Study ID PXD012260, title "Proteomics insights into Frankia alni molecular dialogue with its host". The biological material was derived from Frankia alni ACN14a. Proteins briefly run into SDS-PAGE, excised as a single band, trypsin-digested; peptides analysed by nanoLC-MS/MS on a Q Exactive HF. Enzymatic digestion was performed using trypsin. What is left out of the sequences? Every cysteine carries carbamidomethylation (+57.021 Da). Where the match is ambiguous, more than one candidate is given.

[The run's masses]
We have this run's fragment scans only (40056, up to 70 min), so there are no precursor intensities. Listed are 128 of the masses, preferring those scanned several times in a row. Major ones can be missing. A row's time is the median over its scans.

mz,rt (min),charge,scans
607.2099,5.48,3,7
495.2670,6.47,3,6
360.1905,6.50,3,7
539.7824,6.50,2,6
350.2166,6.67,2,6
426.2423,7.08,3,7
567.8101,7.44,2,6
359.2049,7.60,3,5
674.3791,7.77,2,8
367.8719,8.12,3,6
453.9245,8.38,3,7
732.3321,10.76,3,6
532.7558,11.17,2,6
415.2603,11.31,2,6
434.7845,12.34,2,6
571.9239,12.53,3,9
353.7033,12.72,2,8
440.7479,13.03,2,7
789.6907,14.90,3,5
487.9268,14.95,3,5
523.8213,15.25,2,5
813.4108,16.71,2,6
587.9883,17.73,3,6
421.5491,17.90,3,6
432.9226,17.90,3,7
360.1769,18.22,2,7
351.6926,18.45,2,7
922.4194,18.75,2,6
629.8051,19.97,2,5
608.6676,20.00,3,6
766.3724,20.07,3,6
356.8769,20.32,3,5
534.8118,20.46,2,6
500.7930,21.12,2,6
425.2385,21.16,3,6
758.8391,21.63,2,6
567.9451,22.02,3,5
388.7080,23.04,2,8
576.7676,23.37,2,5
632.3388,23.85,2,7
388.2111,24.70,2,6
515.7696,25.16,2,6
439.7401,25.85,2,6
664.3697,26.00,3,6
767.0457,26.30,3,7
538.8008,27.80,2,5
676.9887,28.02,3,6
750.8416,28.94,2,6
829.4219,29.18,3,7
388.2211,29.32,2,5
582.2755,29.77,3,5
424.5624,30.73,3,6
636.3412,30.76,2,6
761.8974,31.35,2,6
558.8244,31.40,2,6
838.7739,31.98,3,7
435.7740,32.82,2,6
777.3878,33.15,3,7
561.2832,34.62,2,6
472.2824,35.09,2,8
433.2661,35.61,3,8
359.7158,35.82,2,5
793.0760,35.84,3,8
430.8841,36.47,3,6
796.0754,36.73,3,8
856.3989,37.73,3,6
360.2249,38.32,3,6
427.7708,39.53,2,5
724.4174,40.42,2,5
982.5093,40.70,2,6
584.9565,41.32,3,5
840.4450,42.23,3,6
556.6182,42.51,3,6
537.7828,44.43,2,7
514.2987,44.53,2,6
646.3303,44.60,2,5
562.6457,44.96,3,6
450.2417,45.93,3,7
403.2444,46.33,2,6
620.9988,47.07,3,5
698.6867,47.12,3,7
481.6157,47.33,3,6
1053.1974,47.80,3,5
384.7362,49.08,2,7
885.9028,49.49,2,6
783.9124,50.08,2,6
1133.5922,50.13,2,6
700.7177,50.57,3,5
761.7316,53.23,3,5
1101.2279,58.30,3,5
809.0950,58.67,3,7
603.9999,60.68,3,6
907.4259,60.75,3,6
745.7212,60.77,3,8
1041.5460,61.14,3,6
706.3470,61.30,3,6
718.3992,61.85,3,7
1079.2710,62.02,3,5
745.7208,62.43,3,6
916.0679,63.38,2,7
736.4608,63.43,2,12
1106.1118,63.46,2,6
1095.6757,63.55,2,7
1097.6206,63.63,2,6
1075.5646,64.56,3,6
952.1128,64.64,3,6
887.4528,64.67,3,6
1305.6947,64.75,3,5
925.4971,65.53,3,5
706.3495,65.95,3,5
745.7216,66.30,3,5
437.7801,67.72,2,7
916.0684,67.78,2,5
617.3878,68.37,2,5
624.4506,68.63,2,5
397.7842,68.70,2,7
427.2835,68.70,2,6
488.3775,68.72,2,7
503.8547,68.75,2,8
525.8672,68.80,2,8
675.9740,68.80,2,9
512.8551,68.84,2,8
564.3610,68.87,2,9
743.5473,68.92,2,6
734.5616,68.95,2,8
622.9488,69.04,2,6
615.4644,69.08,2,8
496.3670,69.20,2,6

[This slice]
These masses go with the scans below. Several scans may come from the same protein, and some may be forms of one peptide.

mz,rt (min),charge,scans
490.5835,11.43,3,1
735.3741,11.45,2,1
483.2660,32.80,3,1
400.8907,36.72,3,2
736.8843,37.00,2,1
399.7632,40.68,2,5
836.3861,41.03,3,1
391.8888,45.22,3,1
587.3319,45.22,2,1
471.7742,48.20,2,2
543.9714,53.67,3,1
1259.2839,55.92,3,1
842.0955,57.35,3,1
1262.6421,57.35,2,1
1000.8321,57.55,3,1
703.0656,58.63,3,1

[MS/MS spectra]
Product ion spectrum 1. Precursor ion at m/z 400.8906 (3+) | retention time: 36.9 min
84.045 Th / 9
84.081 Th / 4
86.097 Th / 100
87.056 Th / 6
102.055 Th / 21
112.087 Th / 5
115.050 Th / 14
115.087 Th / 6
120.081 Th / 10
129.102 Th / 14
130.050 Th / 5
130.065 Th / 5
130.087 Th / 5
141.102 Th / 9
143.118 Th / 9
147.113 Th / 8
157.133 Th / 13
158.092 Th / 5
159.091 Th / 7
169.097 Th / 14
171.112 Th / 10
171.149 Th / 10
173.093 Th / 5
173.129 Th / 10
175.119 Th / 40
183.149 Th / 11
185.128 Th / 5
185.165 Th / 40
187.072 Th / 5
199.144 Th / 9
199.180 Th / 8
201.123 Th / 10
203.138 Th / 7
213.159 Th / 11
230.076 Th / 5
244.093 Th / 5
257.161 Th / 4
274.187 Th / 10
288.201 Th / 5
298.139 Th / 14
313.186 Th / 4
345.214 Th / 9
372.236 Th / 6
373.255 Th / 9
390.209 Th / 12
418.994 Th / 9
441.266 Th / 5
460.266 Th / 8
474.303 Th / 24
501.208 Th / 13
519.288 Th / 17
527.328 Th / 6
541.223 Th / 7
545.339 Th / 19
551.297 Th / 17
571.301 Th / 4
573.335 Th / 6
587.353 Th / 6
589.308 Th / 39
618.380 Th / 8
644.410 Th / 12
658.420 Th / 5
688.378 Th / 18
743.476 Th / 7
Rank 1: VGGDEVDKLLR
Est. probability: 99%
Source protein: Small RNA 2'-O-methyltransferase (FRAAL0279, Q0RTY9)
Marked peaks:
84.045 Th / 9 immonium E-18
84.081 Th / 4 immonium K-17
86.097 Th / 100 immonium L/I
87.056 Th / 6 unassigned
102.055 Th / 21 immonium E
112.087 Th / 5 immonium R-17
115.050 Th / 14 unassigned
115.087 Th / 6 unassigned
120.081 Th / 10 unassigned
129.102 Th / 14 a2
130.050 Th / 5 unassigned
130.065 Th / 5 unassigned
130.087 Th / 5 unassigned
141.102 Th / 9 unassigned
143.118 Th / 9 unassigned
147.113 Th / 8 unassigned
157.133 Th / 13 unassigned
158.092 Th / 5 y1-17
159.091 Th / 7 unassigned
169.097 Th / 14 unassigned
171.112 Th / 10 unassigned
171.149 Th / 10 unassigned
173.093 Th / 5 unassigned
173.129 Th / 10 unassigned
175.119 Th / 40 y1
183.149 Th / 11 unassigned
185.128 Th / 5 unassigned
185.165 Th / 40 unassigned
187.072 Th / 5 unassigned
199.144 Th / 9 unassigned
199.180 Th / 8 unassigned
201.123 Th / 10 unassigned
203.138 Th / 7 unassigned
213.159 Th / 11 unassigned
230.076 Th / 5 int GGD
244.093 Th / 5 unassigned
257.161 Th / 4 unassigned
274.187 Th / 10 unassigned
288.201 Th / 5 y2
298.139 Th / 14 unassigned
313.186 Th / 4 unassigned
345.214 Th / 9 unassigned
372.236 Th / 6 y6^2
373.255 Th / 9 unassigned
390.209 Th / 12 unassigned
418.994 Th / 9 unassigned
441.266 Th / 5 unassigned
460.266 Th / 8 unassigned
474.303 Th / 24 unassigned
501.208 Th / 13 unassigned
519.288 Th / 17 unassigned
527.328 Th / 6 unassigned
541.223 Th / 7 unassigned
545.339 Th / 19 unassigned
551.297 Th / 17 y10^2
571.301 Th / 4 unassigned
573.335 Th / 6 unassigned
587.353 Th / 6 unassigned
589.308 Th / 39 unassigned
618.380 Th / 8 unassigned
644.410 Th / 12 y5
658.420 Th / 5 unassigned
688.378 Th / 18 unassigned
743.476 Th / 7 y6

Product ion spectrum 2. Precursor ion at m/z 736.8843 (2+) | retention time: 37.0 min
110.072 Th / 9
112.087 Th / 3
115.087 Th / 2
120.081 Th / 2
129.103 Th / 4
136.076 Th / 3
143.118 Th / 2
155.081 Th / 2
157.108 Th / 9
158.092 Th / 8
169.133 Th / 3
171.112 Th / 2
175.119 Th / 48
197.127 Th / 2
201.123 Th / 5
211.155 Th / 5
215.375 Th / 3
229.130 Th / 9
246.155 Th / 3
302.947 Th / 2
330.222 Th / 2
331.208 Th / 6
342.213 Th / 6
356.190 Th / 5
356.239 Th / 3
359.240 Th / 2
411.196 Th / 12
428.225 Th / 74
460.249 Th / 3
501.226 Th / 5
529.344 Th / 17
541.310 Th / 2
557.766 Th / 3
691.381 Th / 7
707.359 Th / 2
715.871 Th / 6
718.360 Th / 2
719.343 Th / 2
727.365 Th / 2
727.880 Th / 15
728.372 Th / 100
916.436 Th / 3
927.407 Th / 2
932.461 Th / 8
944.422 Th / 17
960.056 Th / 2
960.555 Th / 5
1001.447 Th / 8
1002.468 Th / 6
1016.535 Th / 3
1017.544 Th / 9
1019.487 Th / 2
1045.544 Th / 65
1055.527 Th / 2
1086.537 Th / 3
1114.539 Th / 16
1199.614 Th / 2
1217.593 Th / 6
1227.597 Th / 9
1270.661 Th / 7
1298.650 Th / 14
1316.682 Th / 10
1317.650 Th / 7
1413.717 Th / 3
Rank 1: RVGDLGCGEGLLAR
Est. probability: 99%
Source protein: Small RNA 2'-O-methyltransferase (FRAAL0279, Q0RTY9)
Marked peaks:
110.072 Th / 9 unassigned
112.087 Th / 3 immonium R-17
115.087 Th / 2 unassigned
120.081 Th / 2 unassigned
129.103 Th / 4 unassigned
136.076 Th / 3 unassigned
143.118 Th / 2 int LG-28
155.081 Th / 2 unassigned
157.108 Th / 9 y1-18
158.092 Th / 8 y1-17
169.133 Th / 3 unassigned
171.112 Th / 2 int LG
175.119 Th / 48 y1
197.127 Th / 2 unassigned
201.123 Th / 5 unassigned
211.155 Th / 5 unassigned
215.375 Th / 3 unassigned
229.130 Th / 9 y2-17
246.155 Th / 3 y2
302.947 Th / 2 unassigned
330.222 Th / 2 unassigned
331.208 Th / 6 unassigned
342.213 Th / 6 y3-17
356.190 Th / 5 unassigned
356.239 Th / 3 unassigned
359.240 Th / 2 y3
411.196 Th / 12 b4-17
428.225 Th / 74 b4
460.249 Th / 3 unassigned
501.226 Th / 5 b10^2
529.344 Th / 17 y5
541.310 Th / 2 b5
557.766 Th / 3 b11^2
691.381 Th / 7 unassigned
707.359 Th / 2 unassigned
715.871 Th / 6 unassigned
718.360 Th / 2 unassigned
719.343 Th / 2 unassigned
727.365 Th / 2 unassigned
727.880 Th / 15 prec-18^2
728.372 Th / 100 prec-17^2
916.436 Th / 3 unassigned
927.407 Th / 2 b9-17
932.461 Th / 8 y9
944.422 Th / 17 b9
960.056 Th / 2 unassigned
960.555 Th / 5 unassigned
1001.447 Th / 8 b10
1002.468 Th / 6 unassigned
1016.535 Th / 3 unassigned
1017.544 Th / 9 unassigned
1019.487 Th / 2 unassigned
1045.544 Th / 65 y10
1055.527 Th / 2 unassigned
1086.537 Th / 3 a11
1114.539 Th / 16 b11
1199.614 Th / 2 unassigned
1217.593 Th / 6 y12
1227.597 Th / 9 unassigned
1270.661 Th / 7 a13
1298.650 Th / 14 b13
1316.682 Th / 10 unassigned
1317.650 Th / 7 unassigned
1413.717 Th / 3 unassigned

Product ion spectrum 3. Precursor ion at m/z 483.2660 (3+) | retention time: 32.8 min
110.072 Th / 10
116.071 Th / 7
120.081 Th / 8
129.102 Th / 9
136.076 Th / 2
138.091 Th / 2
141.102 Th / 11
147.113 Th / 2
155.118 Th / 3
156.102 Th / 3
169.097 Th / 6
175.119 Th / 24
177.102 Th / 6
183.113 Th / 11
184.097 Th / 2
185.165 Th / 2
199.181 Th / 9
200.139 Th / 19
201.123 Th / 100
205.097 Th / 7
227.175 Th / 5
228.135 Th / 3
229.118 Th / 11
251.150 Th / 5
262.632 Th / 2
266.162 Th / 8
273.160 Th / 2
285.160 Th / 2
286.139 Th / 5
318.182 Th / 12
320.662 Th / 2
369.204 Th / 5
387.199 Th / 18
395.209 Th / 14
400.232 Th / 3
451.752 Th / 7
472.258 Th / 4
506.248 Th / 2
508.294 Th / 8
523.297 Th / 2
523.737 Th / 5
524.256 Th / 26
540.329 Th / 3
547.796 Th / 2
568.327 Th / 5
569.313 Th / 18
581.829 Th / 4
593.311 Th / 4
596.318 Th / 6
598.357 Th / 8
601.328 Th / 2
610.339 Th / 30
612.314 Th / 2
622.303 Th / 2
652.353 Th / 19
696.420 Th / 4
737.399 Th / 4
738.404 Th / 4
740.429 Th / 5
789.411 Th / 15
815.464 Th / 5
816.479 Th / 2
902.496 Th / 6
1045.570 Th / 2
Rank 1: DLGFLLHKHPDR
Est. probability: 99%
Source protein: Small RNA 2'-O-methyltransferase (FRAAL0279, Q0RTY9)
Marked peaks:
110.072 Th / 10 immonium H
116.071 Th / 7 unassigned
120.081 Th / 8 immonium F
129.102 Th / 9 unassigned
136.076 Th / 2 unassigned
138.091 Th / 2 unassigned
141.102 Th / 11 unassigned
147.113 Th / 2 unassigned
155.118 Th / 3 unassigned
156.102 Th / 3 unassigned
169.097 Th / 6 unassigned
175.119 Th / 24 y1
177.102 Th / 6 int GF-28
183.113 Th / 11 unassigned
184.097 Th / 2 unassigned
185.165 Th / 2 unassigned
199.181 Th / 9 int LL-28
200.139 Th / 19 unassigned
201.123 Th / 100 a2
205.097 Th / 7 int GF
227.175 Th / 5 int LL
228.135 Th / 3 unassigned
229.118 Th / 11 b2
251.150 Th / 5 int LH
262.632 Th / 2 y4^2
266.162 Th / 8 int HK
273.160 Th / 2 unassigned
285.160 Th / 2 unassigned
286.139 Th / 5 b3
318.182 Th / 12 int LGF
320.662 Th / 2 unassigned
369.204 Th / 5 unassigned
387.199 Th / 18 y3
395.209 Th / 14 y6^2
400.232 Th / 3 unassigned
451.752 Th / 7 y7^2
472.258 Th / 4 unassigned
506.248 Th / 2 y4-18
508.294 Th / 8 y8^2
523.297 Th / 2 unassigned
523.737 Th / 5 unassigned
524.256 Th / 26 y4
540.329 Th / 3 unassigned
547.796 Th / 2 unassigned
568.327 Th / 5 unassigned
569.313 Th / 18 unassigned
581.829 Th / 4 y9^2
593.311 Th / 4 unassigned
596.318 Th / 6 unassigned
598.357 Th / 8 unassigned
601.328 Th / 2 y10-18^2
610.339 Th / 30 y10^2
612.314 Th / 2 unassigned
622.303 Th / 2 unassigned
652.353 Th / 19 y5
696.420 Th / 4 unassigned
737.399 Th / 4 unassigned
738.404 Th / 4 unassigned
740.429 Th / 5 unassigned
789.411 Th / 15 y6
815.464 Th / 5 unassigned
816.479 Th / 2 unassigned
902.496 Th / 6 y7
1045.570 Th / 2 unassigned

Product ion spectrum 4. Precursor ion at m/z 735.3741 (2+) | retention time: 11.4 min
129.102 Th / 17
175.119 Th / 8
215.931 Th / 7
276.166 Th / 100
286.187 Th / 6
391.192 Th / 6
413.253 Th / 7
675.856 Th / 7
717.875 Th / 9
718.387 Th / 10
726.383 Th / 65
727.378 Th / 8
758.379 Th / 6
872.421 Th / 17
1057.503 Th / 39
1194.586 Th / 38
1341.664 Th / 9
Rank 1: KGGAVGQNGGGPVDTR
Est. probability: 90%
Source protein: HTH hxlR-type domain-containing protein (FRAAL0387, Q0RTN6)
Marked peaks:
129.102 Th / 17 unassigned
175.119 Th / 8 y1
215.931 Th / 7 unassigned
276.166 Th / 100 y2
286.187 Th / 6 unassigned
391.192 Th / 6 y3
413.253 Th / 7 b5
675.856 Th / 7 unassigned
717.875 Th / 9 unassigned
718.387 Th / 10 unassigned
726.383 Th / 65 unassigned
727.378 Th / 8 unassigned
758.379 Th / 6 y8
872.421 Th / 17 y9
1057.503 Th / 39 y11
1194.586 Th / 38 b14
1341.664 Th / 9 unassigned

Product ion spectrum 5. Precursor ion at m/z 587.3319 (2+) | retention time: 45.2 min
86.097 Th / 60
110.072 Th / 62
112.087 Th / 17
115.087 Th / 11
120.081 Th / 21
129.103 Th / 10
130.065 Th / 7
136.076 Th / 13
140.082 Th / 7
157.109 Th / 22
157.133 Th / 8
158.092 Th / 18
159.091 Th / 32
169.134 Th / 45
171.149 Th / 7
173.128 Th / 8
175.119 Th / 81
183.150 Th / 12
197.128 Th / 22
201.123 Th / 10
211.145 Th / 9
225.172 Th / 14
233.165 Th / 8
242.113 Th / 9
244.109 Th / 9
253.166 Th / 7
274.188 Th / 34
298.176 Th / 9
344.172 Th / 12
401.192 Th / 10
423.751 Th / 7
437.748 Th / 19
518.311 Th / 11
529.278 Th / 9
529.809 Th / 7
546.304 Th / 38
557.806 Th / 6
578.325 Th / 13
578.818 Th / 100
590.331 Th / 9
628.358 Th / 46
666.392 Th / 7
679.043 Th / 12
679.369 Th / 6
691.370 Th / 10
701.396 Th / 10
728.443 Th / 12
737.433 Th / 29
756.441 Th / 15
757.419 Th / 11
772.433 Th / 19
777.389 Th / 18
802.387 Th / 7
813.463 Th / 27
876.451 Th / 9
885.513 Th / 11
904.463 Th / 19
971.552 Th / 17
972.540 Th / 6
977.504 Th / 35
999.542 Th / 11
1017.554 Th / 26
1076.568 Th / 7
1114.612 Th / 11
Rank 1: RLFEPLGWR
Est. probability: 99%
Source protein: Small RNA 2'-O-methyltransferase (FRAAL0279, Q0RTY9)
Marked peaks:
86.097 Th / 60 immonium L/I
110.072 Th / 62 unassigned
112.087 Th / 17 immonium R-17
115.087 Th / 11 unassigned
120.081 Th / 21 immonium F
129.103 Th / 10 unassigned
130.065 Th / 7 unassigned
136.076 Th / 13 unassigned
140.082 Th / 7 unassigned
157.109 Th / 22 y1-18
157.133 Th / 8 unassigned
158.092 Th / 18 y1-17
159.091 Th / 32 immonium W
169.134 Th / 45 unassigned
171.149 Th / 7 unassigned
173.128 Th / 8 unassigned
175.119 Th / 81 y1
183.150 Th / 12 int PL-28
197.128 Th / 22 unassigned
201.123 Th / 10 unassigned
211.145 Th / 9 int PL
225.172 Th / 14 unassigned
233.165 Th / 8 unassigned
242.113 Th / 9 unassigned
244.109 Th / 9 int GW
253.166 Th / 7 b2-17
274.188 Th / 34 unassigned
298.176 Th / 9 unassigned
344.172 Th / 12 y2-17
401.192 Th / 10 y3-17
423.751 Th / 7 unassigned
437.748 Th / 19 unassigned
518.311 Th / 11 a4
529.278 Th / 9 b4-17
529.809 Th / 7 unassigned
546.304 Th / 38 b4
557.806 Th / 6 unassigned
578.325 Th / 13 prec-18^2
578.818 Th / 100 prec-17^2
590.331 Th / 9 unassigned
628.358 Th / 46 y5
666.392 Th / 7 unassigned
679.043 Th / 12 unassigned
679.369 Th / 6 unassigned
691.370 Th / 10 unassigned
701.396 Th / 10 unassigned
728.443 Th / 12 a6
737.433 Th / 29 unassigned
756.441 Th / 15 b6
757.419 Th / 11 unassigned
772.433 Th / 19 unassigned
777.389 Th / 18 unassigned
802.387 Th / 7 unassigned
813.463 Th / 27 b7
876.451 Th / 9 unassigned
885.513 Th / 11 unassigned
904.463 Th / 19 y7
971.552 Th / 17 a8
972.540 Th / 6 unassigned
977.504 Th / 35 unassigned
999.542 Th / 11 b8
1017.554 Th / 26 y8
1076.568 Th / 7 unassigned
1114.612 Th / 11 unassigned

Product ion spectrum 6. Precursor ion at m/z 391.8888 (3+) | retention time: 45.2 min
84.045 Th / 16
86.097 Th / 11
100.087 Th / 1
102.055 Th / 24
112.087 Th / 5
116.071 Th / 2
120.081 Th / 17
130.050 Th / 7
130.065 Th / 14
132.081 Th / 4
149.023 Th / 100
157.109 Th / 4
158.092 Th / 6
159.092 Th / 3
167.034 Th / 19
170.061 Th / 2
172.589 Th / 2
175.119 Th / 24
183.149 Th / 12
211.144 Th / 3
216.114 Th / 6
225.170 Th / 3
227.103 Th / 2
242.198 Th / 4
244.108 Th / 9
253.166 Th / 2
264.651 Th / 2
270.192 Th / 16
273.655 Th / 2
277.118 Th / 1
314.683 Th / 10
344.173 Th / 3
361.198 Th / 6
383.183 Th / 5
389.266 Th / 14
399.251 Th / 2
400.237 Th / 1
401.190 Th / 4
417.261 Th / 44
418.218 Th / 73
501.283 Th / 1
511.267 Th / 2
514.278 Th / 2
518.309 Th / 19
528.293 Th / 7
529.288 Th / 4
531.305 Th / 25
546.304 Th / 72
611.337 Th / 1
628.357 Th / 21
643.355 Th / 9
Same neutral mass as scan 5, in a different charge state and at about the same time. Recurring here: scan 5's b4, y1 and y5.
Rank 1: RLFEPLGWR
Est. probability: 99%
Source protein: Small RNA 2'-O-methyltransferase (FRAAL0279, Q0RTY9)
Marked peaks:
84.045 Th / 16 immonium E-18
86.097 Th / 11 immonium L/I
100.087 Th / 1 unassigned
102.055 Th / 24 immonium E
112.087 Th / 5 immonium R-17
116.071 Th / 2 unassigned
120.081 Th / 17 immonium F
130.050 Th / 7 unassigned
130.065 Th / 14 unassigned
132.081 Th / 4 unassigned
149.023 Th / 100 unassigned
157.109 Th / 4 y1-18
158.092 Th / 6 y1-17
159.092 Th / 3 immonium W
167.034 Th / 19 unassigned
170.061 Th / 2 unassigned
172.589 Th / 2 y2-17^2
175.119 Th / 24 y1
183.149 Th / 12 int PL-28
211.144 Th / 3 int PL
216.114 Th / 6 int GW-28
225.170 Th / 3 unassigned
227.103 Th / 2 int EP
242.198 Th / 4 a2
244.108 Th / 9 int GW
253.166 Th / 2 b2-17
264.651 Th / 2 b4-18^2
270.192 Th / 16 b2
273.655 Th / 2 b4^2
277.118 Th / 1 int FE
314.683 Th / 10 y5^2
344.173 Th / 3 y2-17
361.198 Th / 6 y2
383.183 Th / 5 unassigned
389.266 Th / 14 a3
399.251 Th / 2 b3-18
400.237 Th / 1 b3-17
401.190 Th / 4 y3-17
417.261 Th / 44 b3
418.218 Th / 73 y3
501.283 Th / 1 unassigned
511.267 Th / 2 unassigned
514.278 Th / 2 y4-17
518.309 Th / 19 a4
528.293 Th / 7 b4-18
529.288 Th / 4 unassigned
531.305 Th / 25 y4
546.304 Th / 72 b4
611.337 Th / 1 unassigned
628.357 Th / 21 y5
643.355 Th / 9 b5

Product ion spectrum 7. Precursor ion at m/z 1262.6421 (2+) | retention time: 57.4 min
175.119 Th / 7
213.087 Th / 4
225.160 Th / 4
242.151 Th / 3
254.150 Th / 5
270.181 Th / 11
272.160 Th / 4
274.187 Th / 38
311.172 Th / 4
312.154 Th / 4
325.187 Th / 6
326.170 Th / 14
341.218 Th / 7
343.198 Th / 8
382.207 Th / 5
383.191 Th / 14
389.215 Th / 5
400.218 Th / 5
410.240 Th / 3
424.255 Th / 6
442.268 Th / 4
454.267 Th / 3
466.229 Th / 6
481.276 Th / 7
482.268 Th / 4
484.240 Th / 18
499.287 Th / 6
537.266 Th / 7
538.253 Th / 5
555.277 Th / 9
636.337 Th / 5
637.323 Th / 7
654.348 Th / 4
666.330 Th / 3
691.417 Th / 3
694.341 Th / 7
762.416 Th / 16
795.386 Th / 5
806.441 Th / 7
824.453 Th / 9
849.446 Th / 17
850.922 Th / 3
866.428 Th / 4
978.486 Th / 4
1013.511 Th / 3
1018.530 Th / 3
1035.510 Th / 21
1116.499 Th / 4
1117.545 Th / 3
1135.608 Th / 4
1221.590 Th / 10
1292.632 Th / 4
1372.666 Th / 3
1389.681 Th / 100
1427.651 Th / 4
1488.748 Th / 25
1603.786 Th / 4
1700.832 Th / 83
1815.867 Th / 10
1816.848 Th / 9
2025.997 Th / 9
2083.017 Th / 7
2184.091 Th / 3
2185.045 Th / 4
Rank 1: VAVATGPLDPDVPAWGESPYLDVR
Est. probability: 99%
Source protein: Small RNA 2'-O-methyltransferase (FRAAL0279, Q0RTY9)
Marked peaks:
175.119 Th / 7 y1
213.087 Th / 4 int DP
225.160 Th / 4 unassigned
242.151 Th / 3 int AVA
254.150 Th / 5 int VAT-18
270.181 Th / 11 b3
272.160 Th / 4 int VAT
274.187 Th / 38 y2
311.172 Th / 4 unassigned
312.154 Th / 4 int PDV
325.187 Th / 6 unassigned
326.170 Th / 14 int PLD
341.218 Th / 7 b4
343.198 Th / 8 int AVAT
382.207 Th / 5 unassigned
383.191 Th / 14 int GPLD
389.215 Th / 5 y3
400.218 Th / 5 unassigned
410.240 Th / 3 unassigned
424.255 Th / 6 b5-18
442.268 Th / 4 b5
454.267 Th / 3 unassigned
466.229 Th / 6 unassigned
481.276 Th / 7 b6-18
482.268 Th / 4 unassigned
484.240 Th / 18 unassigned
499.287 Th / 6 b6
537.266 Th / 7 unassigned
538.253 Th / 5 int PLDPD
555.277 Th / 9 unassigned
636.337 Th / 5 unassigned
637.323 Th / 7 int PLDPDV
654.348 Th / 4 unassigned
666.330 Th / 3 int PDVPAW
691.417 Th / 3 b8-18
694.341 Th / 7 unassigned
762.416 Th / 16 y6
795.386 Th / 5 unassigned
806.441 Th / 7 b9-18
824.453 Th / 9 b9
849.446 Th / 17 y7
850.922 Th / 3 y15^2
866.428 Th / 4 unassigned
978.486 Th / 4 y8
1013.511 Th / 3 y18^2
1018.530 Th / 3 b11-18
1035.510 Th / 21 y9
1116.499 Th / 4 unassigned
1117.545 Th / 3 unassigned
1135.608 Th / 4 b12
1221.590 Th / 10 y10
1292.632 Th / 4 y11
1372.666 Th / 3 y12-17
1389.681 Th / 100 y12
1427.651 Th / 4 unassigned
1488.748 Th / 25 y13
1603.786 Th / 4 y14
1700.832 Th / 83 y15
1815.867 Th / 10 y16
1816.848 Th / 9 unassigned
2025.997 Th / 9 y18
2083.017 Th / 7 y19
2184.091 Th / 3 unassigned
2185.045 Th / 4 unassigned

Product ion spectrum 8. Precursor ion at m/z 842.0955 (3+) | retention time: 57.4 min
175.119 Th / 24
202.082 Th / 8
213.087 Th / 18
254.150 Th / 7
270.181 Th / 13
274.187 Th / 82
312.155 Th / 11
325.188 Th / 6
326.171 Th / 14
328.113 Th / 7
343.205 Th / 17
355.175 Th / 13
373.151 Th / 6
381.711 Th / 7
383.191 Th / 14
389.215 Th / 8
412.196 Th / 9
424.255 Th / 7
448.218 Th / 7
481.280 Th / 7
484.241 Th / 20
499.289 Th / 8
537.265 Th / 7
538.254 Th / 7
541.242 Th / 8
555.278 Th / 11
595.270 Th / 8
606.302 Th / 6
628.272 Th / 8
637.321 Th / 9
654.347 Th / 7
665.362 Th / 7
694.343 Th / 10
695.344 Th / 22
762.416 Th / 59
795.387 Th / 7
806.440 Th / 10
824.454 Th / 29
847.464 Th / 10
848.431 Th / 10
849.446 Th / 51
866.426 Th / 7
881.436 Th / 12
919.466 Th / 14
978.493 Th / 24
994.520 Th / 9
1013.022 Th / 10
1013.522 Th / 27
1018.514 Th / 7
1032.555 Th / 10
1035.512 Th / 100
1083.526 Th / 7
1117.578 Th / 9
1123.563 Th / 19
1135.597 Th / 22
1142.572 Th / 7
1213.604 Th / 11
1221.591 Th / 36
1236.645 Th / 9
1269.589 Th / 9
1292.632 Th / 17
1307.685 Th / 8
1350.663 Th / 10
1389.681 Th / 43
The same neutral mass as scan 7, in a different charge state and at about the same time. Shared peaks include that scan's y3, y6, y7, y8, y9, y10, y11 and y12.
Rank 1: VAVATGPLDPDVPAWGESPYLDVR
Est. probability: 99%
Source protein: Small RNA 2'-O-methyltransferase (FRAAL0279, Q0RTY9)
Marked peaks:
175.119 Th / 24 y1
202.082 Th / 8 unassigned
213.087 Th / 18 int DP
254.150 Th / 7 unassigned
270.181 Th / 13 b3
274.187 Th / 82 y2
312.155 Th / 11 int PDV
325.188 Th / 6 unassigned
326.171 Th / 14 int PLD
328.113 Th / 7 int DPD
343.205 Th / 17 unassigned
355.175 Th / 13 int PAW
373.151 Th / 6 int WGE
381.711 Th / 7 y6^2
383.191 Th / 14 int GPLD
389.215 Th / 8 y3
412.196 Th / 9 int PAWG
424.255 Th / 7 b5-18
448.218 Th / 7 unassigned
481.280 Th / 7 b6-18
484.241 Th / 20 unassigned
499.289 Th / 8 b6
537.265 Th / 7 unassigned
538.254 Th / 7 int PLDPD
541.242 Th / 8 int PAWGE
555.278 Th / 11 unassigned
595.270 Th / 8 unassigned
606.302 Th / 6 unassigned
628.272 Th / 8 int PAWGES
637.321 Th / 9 int PLDPDV
654.347 Th / 7 unassigned
665.362 Th / 7 y5
694.343 Th / 10 unassigned
695.344 Th / 22 y12^2
762.416 Th / 59 y6
795.387 Th / 7 unassigned
806.440 Th / 10 b9-18
824.454 Th / 29 b9
847.464 Th / 10 unassigned
848.431 Th / 10 unassigned
849.446 Th / 51 y7
866.426 Th / 7 unassigned
881.436 Th / 12 unassigned
919.466 Th / 14 unassigned
978.493 Th / 24 y8
994.520 Th / 9 unassigned
1013.022 Th / 10 unassigned
1013.522 Th / 27 unassigned
1018.514 Th / 7 b11-18
1032.555 Th / 10 unassigned
1035.512 Th / 100 y9
1083.526 Th / 7 y20-18^2
1117.578 Th / 9 unassigned
1123.563 Th / 19 unassigned
1135.597 Th / 22 b12
1142.572 Th / 7 unassigned
1213.604 Th / 11 unassigned
1221.591 Th / 36 y10
1236.645 Th / 9 unassigned
1269.589 Th / 9 unassigned
1292.632 Th / 17 y11
1307.685 Th / 8 unassigned
1350.663 Th / 10 unassigned
1389.681 Th / 43 y12
Apparently also in the isolation window: SNEGIYAVIDLHAEPDVVAELDR/3 at m/z 842.42, with b2 202.08, y9 1013.52, y10 1142.57, y11 1213.60, y12 1350.66

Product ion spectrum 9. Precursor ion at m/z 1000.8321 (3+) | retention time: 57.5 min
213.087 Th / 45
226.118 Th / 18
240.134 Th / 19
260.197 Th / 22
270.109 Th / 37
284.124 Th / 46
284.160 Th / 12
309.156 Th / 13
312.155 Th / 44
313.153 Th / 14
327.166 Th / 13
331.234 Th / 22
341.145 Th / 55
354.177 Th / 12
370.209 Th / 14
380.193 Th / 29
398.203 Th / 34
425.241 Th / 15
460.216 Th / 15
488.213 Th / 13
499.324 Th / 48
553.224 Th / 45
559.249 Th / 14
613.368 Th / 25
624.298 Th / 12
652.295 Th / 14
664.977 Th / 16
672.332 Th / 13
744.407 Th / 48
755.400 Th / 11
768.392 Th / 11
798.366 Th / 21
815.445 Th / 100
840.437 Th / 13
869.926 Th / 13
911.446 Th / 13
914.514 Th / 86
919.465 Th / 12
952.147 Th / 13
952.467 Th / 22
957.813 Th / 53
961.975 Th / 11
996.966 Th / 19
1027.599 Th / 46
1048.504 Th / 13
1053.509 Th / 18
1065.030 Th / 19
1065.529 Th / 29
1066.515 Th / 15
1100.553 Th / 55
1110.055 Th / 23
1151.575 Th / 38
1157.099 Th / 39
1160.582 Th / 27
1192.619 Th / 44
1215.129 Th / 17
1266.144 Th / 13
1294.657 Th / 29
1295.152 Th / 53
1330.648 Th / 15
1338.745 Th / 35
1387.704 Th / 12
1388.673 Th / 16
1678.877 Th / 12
Rank 1: GAPGEGFALAQYVNDRPYAASSMLAMALK isolated at M+1
Est. probability: 90%
Source protein: Small RNA 2'-O-methyltransferase (FRAAL0279, Q0RTY9)
Marked peaks:
213.087 Th / 45 unassigned
226.118 Th / 18 b3
240.134 Th / 19 unassigned
260.197 Th / 22 y2
270.109 Th / 37 unassigned
284.124 Th / 46 unassigned
284.160 Th / 12 unassigned
309.156 Th / 13 unassigned
312.155 Th / 44 unassigned
313.153 Th / 14 unassigned
327.166 Th / 13 unassigned
331.234 Th / 22 y3
341.145 Th / 55 unassigned
354.177 Th / 12 unassigned
370.209 Th / 14 unassigned
380.193 Th / 29 unassigned
398.203 Th / 34 unassigned
425.241 Th / 15 unassigned
460.216 Th / 15 unassigned
488.213 Th / 13 unassigned
499.324 Th / 48 unassigned
553.224 Th / 45 unassigned
559.249 Th / 14 unassigned
613.368 Th / 25 unassigned
624.298 Th / 12 unassigned
652.295 Th / 14 unassigned
664.977 Th / 16 unassigned
672.332 Th / 13 unassigned
744.407 Th / 48 unassigned
755.400 Th / 11 y14^2
768.392 Th / 11 unassigned
798.366 Th / 21 unassigned
815.445 Th / 100 unassigned
840.437 Th / 13 unassigned
869.926 Th / 13 y16^2
911.446 Th / 13 unassigned
914.514 Th / 86 unassigned
919.465 Th / 12 y17^2
952.147 Th / 13 unassigned
952.467 Th / 22 unassigned
957.813 Th / 53 y27^3
961.975 Th / 11 unassigned
996.966 Th / 19 unassigned
1027.599 Th / 46 unassigned
1048.504 Th / 13 unassigned
1053.509 Th / 18 unassigned
1065.030 Th / 19 y19^2
1065.529 Th / 29 y19^2 M+1
1066.515 Th / 15 unassigned
1100.553 Th / 55 y20^2
1110.055 Th / 23 unassigned
1151.575 Th / 38 unassigned
1157.099 Th / 39 y21^2
1160.582 Th / 27 unassigned
1192.619 Th / 44 y22^2
1215.129 Th / 17 unassigned
1266.144 Th / 13 y23^2
1294.657 Th / 29 y24^2
1295.152 Th / 53 y24^2 M+1
1330.648 Th / 15 unassigned
1338.745 Th / 35 unassigned
1387.704 Th / 12 unassigned
1388.673 Th / 16 unassigned
1678.877 Th / 12 unassigned

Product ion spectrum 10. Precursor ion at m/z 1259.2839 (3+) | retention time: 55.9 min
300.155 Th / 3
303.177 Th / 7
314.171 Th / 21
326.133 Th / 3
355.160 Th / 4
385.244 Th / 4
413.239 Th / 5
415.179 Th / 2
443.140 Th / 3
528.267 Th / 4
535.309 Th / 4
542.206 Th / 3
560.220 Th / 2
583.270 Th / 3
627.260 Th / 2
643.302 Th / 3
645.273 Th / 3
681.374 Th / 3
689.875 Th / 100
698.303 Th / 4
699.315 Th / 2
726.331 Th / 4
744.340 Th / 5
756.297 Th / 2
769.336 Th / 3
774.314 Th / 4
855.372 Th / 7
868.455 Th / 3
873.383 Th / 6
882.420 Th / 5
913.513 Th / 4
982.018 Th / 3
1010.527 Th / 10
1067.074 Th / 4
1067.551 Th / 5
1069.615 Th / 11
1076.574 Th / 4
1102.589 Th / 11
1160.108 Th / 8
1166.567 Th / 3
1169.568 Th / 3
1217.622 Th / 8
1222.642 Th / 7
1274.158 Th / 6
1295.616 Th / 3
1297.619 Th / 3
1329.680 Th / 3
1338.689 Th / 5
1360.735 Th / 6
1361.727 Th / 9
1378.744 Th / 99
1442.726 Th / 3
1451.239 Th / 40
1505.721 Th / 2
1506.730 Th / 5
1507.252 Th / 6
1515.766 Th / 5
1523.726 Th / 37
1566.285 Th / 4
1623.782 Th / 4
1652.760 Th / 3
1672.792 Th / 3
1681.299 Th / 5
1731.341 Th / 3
Rank 1: LAEVDDTEPEQLDDALGGAVELDPPDRPLSLAEQR isolated at M+2
Est. probability: 99%
Source protein: Small RNA 2'-O-methyltransferase (FRAAL0279, Q0RTY9)
Marked peaks:
300.155 Th / 3 int AEV
303.177 Th / 7 y2
314.171 Th / 21 b3
326.133 Th / 3 unassigned
355.160 Th / 4 int PEQ
385.244 Th / 4 a4
413.239 Th / 5 b4
415.179 Th / 2 unassigned
443.140 Th / 3 unassigned
528.267 Th / 4 b5
535.309 Th / 4 y9^2
542.206 Th / 3 unassigned
560.220 Th / 2 unassigned
583.270 Th / 3 int PEQLD
627.260 Th / 2 unassigned
643.302 Th / 3 b6
645.273 Th / 3 unassigned
681.374 Th / 3 y12-17^2
689.875 Th / 100 y12^2
698.303 Th / 4 int PEQLDD
699.315 Th / 2 unassigned
726.331 Th / 4 b7-18
744.340 Th / 5 b7
756.297 Th / 2 unassigned
769.336 Th / 3 unassigned
774.314 Th / 4 unassigned
855.372 Th / 7 b8-18
868.455 Th / 3 y15^2
873.383 Th / 6 b8
882.420 Th / 5 unassigned
913.513 Th / 4 y8
982.018 Th / 3 y18^2
1010.527 Th / 10 y19^2
1067.074 Th / 4 y20^2
1067.551 Th / 5 unassigned
1069.615 Th / 11 y9
1076.574 Th / 4 unassigned
1102.589 Th / 11 y21^2
1160.108 Th / 8 y22^2
1166.567 Th / 3 unassigned
1169.568 Th / 3 unassigned
1217.622 Th / 8 y23^2
1222.642 Th / 7 unassigned
1274.158 Th / 6 y24^2
1295.616 Th / 3 unassigned
1297.619 Th / 3 unassigned
1329.680 Th / 3 y25-17^2
1338.689 Th / 5 unassigned
1360.735 Th / 6 y12-18
1361.727 Th / 9 y12-17
1378.744 Th / 99 y12
1442.726 Th / 3 y27-17^2
1451.239 Th / 40 y27^2
1505.721 Th / 2 unassigned
1506.730 Th / 5 y28-18^2
1507.252 Th / 6 y28-17^2
1515.766 Th / 5 y28^2
1523.726 Th / 37 unassigned
1566.285 Th / 4 y29^2
1623.782 Th / 4 y30^2
1652.760 Th / 3 unassigned
1672.792 Th / 3 y31-17^2
1681.299 Th / 5 y31^2
1731.341 Th / 3 unassigned

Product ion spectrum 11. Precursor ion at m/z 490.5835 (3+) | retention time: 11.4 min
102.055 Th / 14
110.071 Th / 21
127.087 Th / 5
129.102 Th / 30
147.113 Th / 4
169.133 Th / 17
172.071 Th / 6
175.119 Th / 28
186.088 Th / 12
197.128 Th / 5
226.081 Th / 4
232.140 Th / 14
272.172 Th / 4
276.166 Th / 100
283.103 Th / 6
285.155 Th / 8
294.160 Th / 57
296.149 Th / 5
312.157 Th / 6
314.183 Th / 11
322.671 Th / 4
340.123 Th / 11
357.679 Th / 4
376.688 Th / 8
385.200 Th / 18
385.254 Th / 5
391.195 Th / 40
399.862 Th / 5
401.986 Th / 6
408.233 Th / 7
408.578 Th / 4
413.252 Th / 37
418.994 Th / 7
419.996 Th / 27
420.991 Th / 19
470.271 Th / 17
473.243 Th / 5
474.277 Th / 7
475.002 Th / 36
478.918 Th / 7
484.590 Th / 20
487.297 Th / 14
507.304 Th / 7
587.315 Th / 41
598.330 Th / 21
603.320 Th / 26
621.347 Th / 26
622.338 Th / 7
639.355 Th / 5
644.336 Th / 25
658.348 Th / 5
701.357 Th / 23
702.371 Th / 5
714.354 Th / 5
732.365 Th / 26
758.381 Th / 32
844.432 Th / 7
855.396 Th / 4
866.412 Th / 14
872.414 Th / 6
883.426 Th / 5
The same neutral mass as scan 4, in a different charge state and at about the same time. Recurring here: that scan's b5, y1, y2, y3, y8 and y9.
Rank 1: KGGAVGQNGGGPVDTR
Est. probability: 90%
Source protein: HTH hxlR-type domain-containing protein (FRAAL0387, Q0RTN6)
Marked peaks:
102.055 Th / 14 unassigned
110.071 Th / 21 unassigned
127.087 Th / 5 unassigned
129.102 Th / 30 unassigned
147.113 Th / 4 unassigned
169.133 Th / 17 int PV-28
172.071 Th / 6 int NG
175.119 Th / 28 y1
186.088 Th / 12 int GQ
197.128 Th / 5 int PV
226.081 Th / 4 unassigned
232.140 Th / 14 unassigned
272.172 Th / 4 unassigned
276.166 Th / 100 y2
283.103 Th / 6 unassigned
285.155 Th / 8 y5-18^2
294.160 Th / 57 y5^2
296.149 Th / 5 unassigned
312.157 Th / 6 int PVD
314.183 Th / 11 b4
322.671 Th / 4 y6^2
340.123 Th / 11 unassigned
357.679 Th / 4 unassigned
376.688 Th / 8 b9-17^2
385.200 Th / 18 b9^2
385.254 Th / 5 a5
391.195 Th / 40 y3
399.862 Th / 5 unassigned
401.986 Th / 6 unassigned
408.233 Th / 7 unassigned
408.578 Th / 4 unassigned
413.252 Th / 37 b5
418.994 Th / 7 unassigned
419.996 Th / 27 unassigned
420.991 Th / 19 unassigned
470.271 Th / 17 b6
473.243 Th / 5 unassigned
474.277 Th / 7 unassigned
475.002 Th / 36 unassigned
478.918 Th / 7 unassigned
484.590 Th / 20 unassigned
487.297 Th / 14 unassigned
507.304 Th / 7 unassigned
587.315 Th / 41 y5
598.330 Th / 21 b7
603.320 Th / 26 unassigned
621.347 Th / 26 unassigned
622.338 Th / 7 unassigned
639.355 Th / 5 unassigned
644.336 Th / 25 y6
658.348 Th / 5 unassigned
701.357 Th / 23 y7
702.371 Th / 5 unassigned
714.354 Th / 5 unassigned
732.365 Th / 26 unassigned
758.381 Th / 32 y8
844.432 Th / 7 unassigned
855.396 Th / 4 y9-17
866.412 Th / 14 b11-17
872.414 Th / 6 y9
883.426 Th / 5 b11

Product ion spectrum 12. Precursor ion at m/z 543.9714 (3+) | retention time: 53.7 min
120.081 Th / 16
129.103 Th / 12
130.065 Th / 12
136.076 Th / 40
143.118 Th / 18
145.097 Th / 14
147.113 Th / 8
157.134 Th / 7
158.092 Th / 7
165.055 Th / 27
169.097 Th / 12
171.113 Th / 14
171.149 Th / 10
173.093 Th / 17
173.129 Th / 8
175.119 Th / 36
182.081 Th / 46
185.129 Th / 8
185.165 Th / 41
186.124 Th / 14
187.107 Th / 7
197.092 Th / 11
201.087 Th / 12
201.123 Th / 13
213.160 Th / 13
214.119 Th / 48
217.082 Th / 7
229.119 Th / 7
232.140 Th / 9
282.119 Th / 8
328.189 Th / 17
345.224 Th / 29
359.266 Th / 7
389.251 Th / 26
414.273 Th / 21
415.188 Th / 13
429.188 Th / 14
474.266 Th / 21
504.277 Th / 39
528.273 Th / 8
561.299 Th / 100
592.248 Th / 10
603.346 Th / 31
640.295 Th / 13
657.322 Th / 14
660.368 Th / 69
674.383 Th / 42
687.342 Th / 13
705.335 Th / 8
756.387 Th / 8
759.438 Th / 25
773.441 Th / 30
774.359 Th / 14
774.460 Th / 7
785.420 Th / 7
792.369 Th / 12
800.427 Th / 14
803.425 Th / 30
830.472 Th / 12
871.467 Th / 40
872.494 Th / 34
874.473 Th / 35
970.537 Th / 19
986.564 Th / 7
Rank 1: VGDKWTLAVVSELGR
Est. probability: 99%
Source protein: HTH hxlR-type domain-containing protein (FRAAL0387, Q0RTN6)
Marked peaks:
120.081 Th / 16 unassigned
129.103 Th / 12 a2
130.065 Th / 12 unassigned
136.076 Th / 40 unassigned
143.118 Th / 18 unassigned
145.097 Th / 14 unassigned
147.113 Th / 8 unassigned
157.134 Th / 7 unassigned
158.092 Th / 7 y1-17
165.055 Th / 27 unassigned
169.097 Th / 12 unassigned
171.113 Th / 14 unassigned
171.149 Th / 10 unassigned
173.093 Th / 17 unassigned
173.129 Th / 8 unassigned
175.119 Th / 36 y1
182.081 Th / 46 unassigned
185.129 Th / 8 unassigned
185.165 Th / 41 unassigned
186.124 Th / 14 unassigned
187.107 Th / 7 unassigned
197.092 Th / 11 unassigned
201.087 Th / 12 unassigned
201.123 Th / 13 unassigned
213.160 Th / 13 unassigned
214.119 Th / 48 unassigned
217.082 Th / 7 unassigned
229.119 Th / 7 unassigned
232.140 Th / 9 y2
282.119 Th / 8 unassigned
328.189 Th / 17 unassigned
345.224 Th / 29 y3
359.266 Th / 7 unassigned
389.251 Th / 26 unassigned
414.273 Th / 21 unassigned
415.188 Th / 13 unassigned
429.188 Th / 14 unassigned
474.266 Th / 21 y4
504.277 Th / 39 unassigned
528.273 Th / 8 unassigned
561.299 Th / 100 y5
592.248 Th / 10 unassigned
603.346 Th / 31 unassigned
640.295 Th / 13 unassigned
657.322 Th / 14 unassigned
660.368 Th / 69 y6
674.383 Th / 42 unassigned
687.342 Th / 13 b6
705.335 Th / 8 unassigned
756.387 Th / 8 unassigned
759.438 Th / 25 y7
773.441 Th / 30 unassigned
774.359 Th / 14 unassigned
774.460 Th / 7 unassigned
785.420 Th / 7 unassigned
792.369 Th / 12 unassigned
800.427 Th / 14 b7
803.425 Th / 30 unassigned
830.472 Th / 12 y8
871.467 Th / 40 b8
872.494 Th / 34 unassigned
874.473 Th / 35 unassigned
970.537 Th / 19 b9
986.564 Th / 7 unassigned

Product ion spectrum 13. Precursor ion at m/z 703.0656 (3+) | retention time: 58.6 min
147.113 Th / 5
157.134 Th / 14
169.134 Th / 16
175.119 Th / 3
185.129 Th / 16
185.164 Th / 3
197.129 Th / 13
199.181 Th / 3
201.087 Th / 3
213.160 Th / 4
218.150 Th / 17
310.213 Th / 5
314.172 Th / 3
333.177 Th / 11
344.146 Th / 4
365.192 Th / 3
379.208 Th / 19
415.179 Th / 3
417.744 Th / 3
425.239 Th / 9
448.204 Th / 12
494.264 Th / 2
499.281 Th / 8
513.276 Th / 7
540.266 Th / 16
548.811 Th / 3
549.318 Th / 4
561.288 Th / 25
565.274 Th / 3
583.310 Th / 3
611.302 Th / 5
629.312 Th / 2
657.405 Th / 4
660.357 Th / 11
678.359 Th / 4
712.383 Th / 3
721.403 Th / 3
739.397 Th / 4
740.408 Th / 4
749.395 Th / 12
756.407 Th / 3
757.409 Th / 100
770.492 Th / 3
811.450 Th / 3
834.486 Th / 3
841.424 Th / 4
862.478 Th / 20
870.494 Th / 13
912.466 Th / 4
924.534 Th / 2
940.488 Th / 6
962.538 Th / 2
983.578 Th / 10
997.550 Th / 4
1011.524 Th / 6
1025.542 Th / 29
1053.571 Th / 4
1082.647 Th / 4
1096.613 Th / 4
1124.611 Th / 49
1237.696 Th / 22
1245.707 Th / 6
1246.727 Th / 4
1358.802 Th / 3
Rank 1: LAEALNHLYVLLPVLDDAK
Est. probability: 99%
Source protein: Small RNA 2'-O-methyltransferase (FRAAL0279, Q0RTY9)
Marked peaks:
147.113 Th / 5 y1
157.134 Th / 14 a2
169.134 Th / 16 int PV-28
175.119 Th / 3 unassigned
185.129 Th / 16 b2
185.164 Th / 3 int VL-28
197.129 Th / 13 int PV
199.181 Th / 3 unassigned
201.087 Th / 3 int AE
213.160 Th / 4 int VL
218.150 Th / 17 y2
310.213 Th / 5 int LPV
314.172 Th / 3 b3
333.177 Th / 11 y3
344.146 Th / 4 int LDD
365.192 Th / 3 int LNH
379.208 Th / 19 y7^2
415.179 Th / 3 int LDDA
417.744 Th / 3 unassigned
425.239 Th / 9 int PVLD
448.204 Th / 12 y4
494.264 Th / 2 unassigned
499.281 Th / 8 unassigned
513.276 Th / 7 b9^2
540.266 Th / 16 int PVLDD
548.811 Th / 3 unassigned
549.318 Th / 4 unassigned
561.288 Th / 25 y5
565.274 Th / 3 unassigned
583.310 Th / 3 unassigned
611.302 Th / 5 int PVLDDA
629.312 Th / 2 unassigned
657.405 Th / 4 unassigned
660.357 Th / 11 y6
678.359 Th / 4 unassigned
712.383 Th / 3 unassigned
721.403 Th / 3 a7
739.397 Th / 4 y7-18
740.408 Th / 4 unassigned
749.395 Th / 12 b7
756.407 Th / 3 unassigned
757.409 Th / 100 y7
770.492 Th / 3 unassigned
811.450 Th / 3 unassigned
834.486 Th / 3 a8
841.424 Th / 4 unassigned
862.478 Th / 20 b8
870.494 Th / 13 y8
912.466 Th / 4 unassigned
924.534 Th / 2 unassigned
940.488 Th / 6 unassigned
962.538 Th / 2 unassigned
983.578 Th / 10 y9
997.550 Th / 4 y18^2
1011.524 Th / 6 unassigned
1025.542 Th / 29 b9
1053.571 Th / 4 unassigned
1082.647 Th / 4 y10
1096.613 Th / 4 a10
1124.611 Th / 49 b10
1237.696 Th / 22 b11
1245.707 Th / 6 y11
1246.727 Th / 4 unassigned
1358.802 Th / 3 y12

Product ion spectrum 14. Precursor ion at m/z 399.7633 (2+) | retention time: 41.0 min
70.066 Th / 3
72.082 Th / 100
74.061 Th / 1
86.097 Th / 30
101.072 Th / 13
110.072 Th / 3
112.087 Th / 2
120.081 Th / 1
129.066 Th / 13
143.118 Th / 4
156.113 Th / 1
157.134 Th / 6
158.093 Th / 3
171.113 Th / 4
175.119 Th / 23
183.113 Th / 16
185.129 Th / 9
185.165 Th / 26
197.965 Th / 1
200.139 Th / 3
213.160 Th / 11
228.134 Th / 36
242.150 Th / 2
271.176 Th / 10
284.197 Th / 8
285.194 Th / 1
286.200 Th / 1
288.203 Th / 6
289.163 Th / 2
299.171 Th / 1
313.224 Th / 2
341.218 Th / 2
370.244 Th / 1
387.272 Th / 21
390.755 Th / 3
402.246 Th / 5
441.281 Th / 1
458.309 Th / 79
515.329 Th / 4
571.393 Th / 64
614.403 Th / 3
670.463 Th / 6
Rank 1: GAVLAVLR
Est. probability: 99%
Source protein: Small RNA 2'-O-methyltransferase (FRAAL0279, Q0RTY9)
Marked peaks:
70.066 Th / 3 unassigned
72.082 Th / 100 immonium V
74.061 Th / 1 unassigned
86.097 Th / 30 immonium L/I
101.072 Th / 13 a2
110.072 Th / 3 unassigned
112.087 Th / 2 immonium R-17
120.081 Th / 1 unassigned
129.066 Th / 13 b2
143.118 Th / 4 int AV-28
156.113 Th / 1 unassigned
157.134 Th / 6 int LA-28
158.093 Th / 3 y1-17
171.113 Th / 4 int AV
175.119 Th / 23 y1
183.113 Th / 16 unassigned
185.129 Th / 9 int LA
185.165 Th / 26 int VL-28
197.965 Th / 1 unassigned
200.139 Th / 3 a3
213.160 Th / 11 int VL
228.134 Th / 36 b3
242.150 Th / 2 unassigned
271.176 Th / 10 y2-17
284.197 Th / 8 int AVL
285.194 Th / 1 unassigned
286.200 Th / 1 y5^2
288.203 Th / 6 y2
289.163 Th / 2 unassigned
299.171 Th / 1 unassigned
313.224 Th / 2 a4
341.218 Th / 2 b4
370.244 Th / 1 y3-17
387.272 Th / 21 y3
390.755 Th / 3 prec-18^2
402.246 Th / 5 unassigned
441.281 Th / 1 y4-17
458.309 Th / 79 y4
515.329 Th / 4 unassigned
571.393 Th / 64 y5
614.403 Th / 3 unassigned
670.463 Th / 6 y6

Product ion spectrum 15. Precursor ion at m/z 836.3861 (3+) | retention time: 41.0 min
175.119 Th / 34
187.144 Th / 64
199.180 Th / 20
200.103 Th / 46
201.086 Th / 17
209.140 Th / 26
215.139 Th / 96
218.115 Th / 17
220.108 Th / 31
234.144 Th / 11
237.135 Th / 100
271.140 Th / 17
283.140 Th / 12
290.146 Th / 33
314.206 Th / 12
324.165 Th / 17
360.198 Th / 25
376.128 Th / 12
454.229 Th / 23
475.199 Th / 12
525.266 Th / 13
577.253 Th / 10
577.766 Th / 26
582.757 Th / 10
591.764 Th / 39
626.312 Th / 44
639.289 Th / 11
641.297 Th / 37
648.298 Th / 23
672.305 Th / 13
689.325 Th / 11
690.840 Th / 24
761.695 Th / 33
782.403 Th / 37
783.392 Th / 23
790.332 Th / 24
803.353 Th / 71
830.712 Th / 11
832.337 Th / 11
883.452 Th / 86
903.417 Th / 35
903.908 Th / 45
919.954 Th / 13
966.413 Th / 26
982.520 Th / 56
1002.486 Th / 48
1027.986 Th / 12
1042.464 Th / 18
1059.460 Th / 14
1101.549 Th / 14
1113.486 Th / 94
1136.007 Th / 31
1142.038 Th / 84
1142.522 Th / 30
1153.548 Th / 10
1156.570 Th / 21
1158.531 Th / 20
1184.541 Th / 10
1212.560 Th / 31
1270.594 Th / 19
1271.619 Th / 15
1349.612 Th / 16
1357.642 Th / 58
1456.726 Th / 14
Rank 1: VHSFTEPMGTAHVFYPEATDDR
Est. probability: 90%
Source protein: Small RNA 2'-O-methyltransferase (FRAAL0279, Q0RTY9)
Marked peaks:
175.119 Th / 34 y1
187.144 Th / 64 unassigned
199.180 Th / 20 unassigned
200.103 Th / 46 unassigned
201.086 Th / 17 unassigned
209.140 Th / 26 a2
215.139 Th / 96 unassigned
218.115 Th / 17 unassigned
220.108 Th / 31 unassigned
234.144 Th / 11 unassigned
237.135 Th / 100 b2
271.140 Th / 17 unassigned
283.140 Th / 12 unassigned
290.146 Th / 33 y2
314.206 Th / 12 unassigned
324.165 Th / 17 b3
360.198 Th / 25 unassigned
376.128 Th / 12 unassigned
454.229 Th / 23 unassigned
475.199 Th / 12 y8-17^2
525.266 Th / 13 unassigned
577.253 Th / 10 y5
577.766 Th / 26 unassigned
582.757 Th / 10 unassigned
591.764 Th / 39 unassigned
626.312 Th / 44 unassigned
639.289 Th / 11 b12-18^2
641.297 Th / 37 unassigned
648.298 Th / 23 b12^2
672.305 Th / 13 unassigned
689.325 Th / 11 unassigned
690.840 Th / 24 unassigned
761.695 Th / 33 unassigned
782.403 Th / 37 unassigned
783.392 Th / 23 unassigned
790.332 Th / 24 unassigned
803.353 Th / 71 y7
830.712 Th / 11 prec-17^3
832.337 Th / 11 unassigned
883.452 Th / 86 unassigned
903.417 Th / 35 unassigned
903.908 Th / 45 y16^2
919.954 Th / 13 unassigned
966.413 Th / 26 y8
982.520 Th / 56 unassigned
1002.486 Th / 48 unassigned
1027.986 Th / 12 unassigned
1042.464 Th / 18 unassigned
1059.460 Th / 14 unassigned
1101.549 Th / 14 unassigned
1113.486 Th / 94 y9
1136.007 Th / 31 y20^2
1142.038 Th / 84 unassigned
1142.522 Th / 30 unassigned
1153.548 Th / 10 unassigned
1156.570 Th / 21 unassigned
1158.531 Th / 20 b11
1184.541 Th / 10 unassigned
1212.560 Th / 31 y10
1270.594 Th / 19 unassigned
1271.619 Th / 15 unassigned
1349.612 Th / 16 y11
1357.642 Th / 58 unassigned
1456.726 Th / 14 unassigned

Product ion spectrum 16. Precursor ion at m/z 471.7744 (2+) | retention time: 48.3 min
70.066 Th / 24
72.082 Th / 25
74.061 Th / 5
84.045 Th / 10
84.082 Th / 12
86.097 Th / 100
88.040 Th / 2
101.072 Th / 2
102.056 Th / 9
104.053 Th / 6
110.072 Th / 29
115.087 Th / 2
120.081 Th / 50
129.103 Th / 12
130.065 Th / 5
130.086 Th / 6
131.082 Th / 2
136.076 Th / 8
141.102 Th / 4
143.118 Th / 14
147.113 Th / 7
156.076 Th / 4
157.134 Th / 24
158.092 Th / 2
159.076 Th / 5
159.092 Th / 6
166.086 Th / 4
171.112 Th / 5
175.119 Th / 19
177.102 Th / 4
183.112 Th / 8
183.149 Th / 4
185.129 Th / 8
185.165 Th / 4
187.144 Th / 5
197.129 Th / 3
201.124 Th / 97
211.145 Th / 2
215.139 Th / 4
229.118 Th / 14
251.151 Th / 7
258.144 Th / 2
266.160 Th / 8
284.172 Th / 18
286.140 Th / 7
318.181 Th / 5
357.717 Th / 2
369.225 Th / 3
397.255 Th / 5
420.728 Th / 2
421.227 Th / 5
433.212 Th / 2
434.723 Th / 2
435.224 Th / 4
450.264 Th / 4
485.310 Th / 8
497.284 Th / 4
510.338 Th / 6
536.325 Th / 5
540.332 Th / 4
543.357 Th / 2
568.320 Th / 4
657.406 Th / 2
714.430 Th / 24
Against scan 3, this peptide measures about 505.24 Da lighter. The peaks in common include scan 3's b2 and b3. Moved by the same mass, divided by the ion's charge: scan 3's y5 to 147.11 (y1 here), y6 to 284.17 (y2 here), y7 to 397.26 (y3 here), y10^2 to 357.72 (y6^2 here).
Rank 1: DLGFLLHK
Est. probability: 99%
Source protein: Small RNA 2'-O-methyltransferase (FRAAL0279, Q0RTY9)
Marked peaks:
70.066 Th / 24 unassigned
72.082 Th / 25 unassigned
74.061 Th / 5 unassigned
84.045 Th / 10 unassigned
84.082 Th / 12 immonium K-17
86.097 Th / 100 immonium L/I
88.040 Th / 2 a1
101.072 Th / 2 unassigned
102.056 Th / 9 unassigned
104.053 Th / 6 unassigned
110.072 Th / 29 immonium H
115.087 Th / 2 unassigned
120.081 Th / 50 immonium F
129.103 Th / 12 y1-18
130.065 Th / 5 unassigned
130.086 Th / 6 y1-17
131.082 Th / 2 unassigned
136.076 Th / 8 unassigned
141.102 Th / 4 unassigned
143.118 Th / 14 int LG-28
147.113 Th / 7 y1
156.076 Th / 4 unassigned
157.134 Th / 24 unassigned
158.092 Th / 2 unassigned
159.076 Th / 5 unassigned
159.092 Th / 6 unassigned
166.086 Th / 4 unassigned
171.112 Th / 5 int LG
175.119 Th / 19 unassigned
177.102 Th / 4 unassigned
183.112 Th / 8 unassigned
183.149 Th / 4 unassigned
185.129 Th / 8 unassigned
185.165 Th / 4 unassigned
187.144 Th / 5 unassigned
197.129 Th / 3 unassigned
201.124 Th / 97 a2
211.145 Th / 2 unassigned
215.139 Th / 4 unassigned
229.118 Th / 14 b2
251.151 Th / 7 int LH
258.144 Th / 2 a3
266.160 Th / 8 y2-18
284.172 Th / 18 y2
286.140 Th / 7 b3
318.181 Th / 5 int LGF
357.717 Th / 2 y6^2
369.225 Th / 3 unassigned
397.255 Th / 5 y3
420.728 Th / 2 unassigned
421.227 Th / 5 unassigned
433.212 Th / 2 b4
434.723 Th / 2 unassigned
435.224 Th / 4 unassigned
450.264 Th / 4 unassigned
485.310 Th / 8 unassigned
497.284 Th / 4 unassigned
510.338 Th / 6 y4
536.325 Th / 5 unassigned
540.332 Th / 4 unassigned
543.357 Th / 2 unassigned
568.320 Th / 4 unassigned
657.406 Th / 2 y5
714.430 Th / 24 y6

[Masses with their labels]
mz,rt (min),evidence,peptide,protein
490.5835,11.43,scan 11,KGGAVGQNGGGPVDTR,HTH hxlR-type domain-containing protein (Q0RTN6)
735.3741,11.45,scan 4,KGGAVGQNGGGPVDTR,HTH hxlR-type domain-containing protein (Q0RTN6)
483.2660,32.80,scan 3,DLGFLLHKHPDR,Small RNA 2'-O-methyltransferase (Q0RTY9)
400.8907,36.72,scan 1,VGGDEVDKLLR,Small RNA 2'-O-methyltransferase (Q0RTY9)
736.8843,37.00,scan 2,RVGDLGCGEGLLAR,Small RNA 2'-O-methyltransferase (Q0RTY9)
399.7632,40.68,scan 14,GAVLAVLR,Small RNA 2'-O-methyltransferase (Q0RTY9)
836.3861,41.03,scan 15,VHSFTEPMGTAHVFYPEATDDR,Small RNA 2'-O-methyltransferase (Q0RTY9)
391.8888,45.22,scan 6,RLFEPLGWR,Small RNA 2'-O-methyltransferase (Q0RTY9)
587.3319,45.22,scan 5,RLFEPLGWR,Small RNA 2'-O-methyltransferase (Q0RTY9)
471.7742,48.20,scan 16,DLGFLLHK,Small RNA 2'-O-methyltransferase (Q0RTY9)
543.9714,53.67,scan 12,VGDKWTLAVVSELGR,HTH hxlR-type domain-containing protein (Q0RTN6)
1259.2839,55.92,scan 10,LAEVDDTEPEQLDDALGGAVELDPPDRPLSLAEQR isolated at M+2,Small RNA 2'-O-methyltransferase (Q0RTY9)
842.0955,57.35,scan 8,VAVATGPLDPDVPAWGESPYLDVR,Small RNA 2'-O-methyltransferase (Q0RTY9)
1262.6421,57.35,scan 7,VAVATGPLDPDVPAWGESPYLDVR,Small RNA 2'-O-methyltransferase (Q0RTY9)
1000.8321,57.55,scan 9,GAPGEGFALAQYVNDRPYAASSMLAMALK isolated at M+1,Small RNA 2'-O-methyltransferase (Q0RTY9)
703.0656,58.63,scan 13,LAEALNHLYVLLPVLDDAK,Small RNA 2'-O-methyltransferase (Q0RTY9)

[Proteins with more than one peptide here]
- Scans 1, 2, 3, 5, 6, 7, 8, 9, 10, 13, 14, 15 and 16: 11 peptides of Small RNA 2'-O-methyltransferase (FRAAL0279, Q0RTY9). These scans cover residues 22-55, 75-103, 145-177, 184-202, 206-216, 250-284, 286-293 and 299-312 of its 480 residues.
- Scans 4, 11 and 12: 2 peptides of HTH hxlR-type domain-containing protein (FRAAL0387, Q0RTN6). These scans cover residues 5-20 and 42-56 of its 148 residues.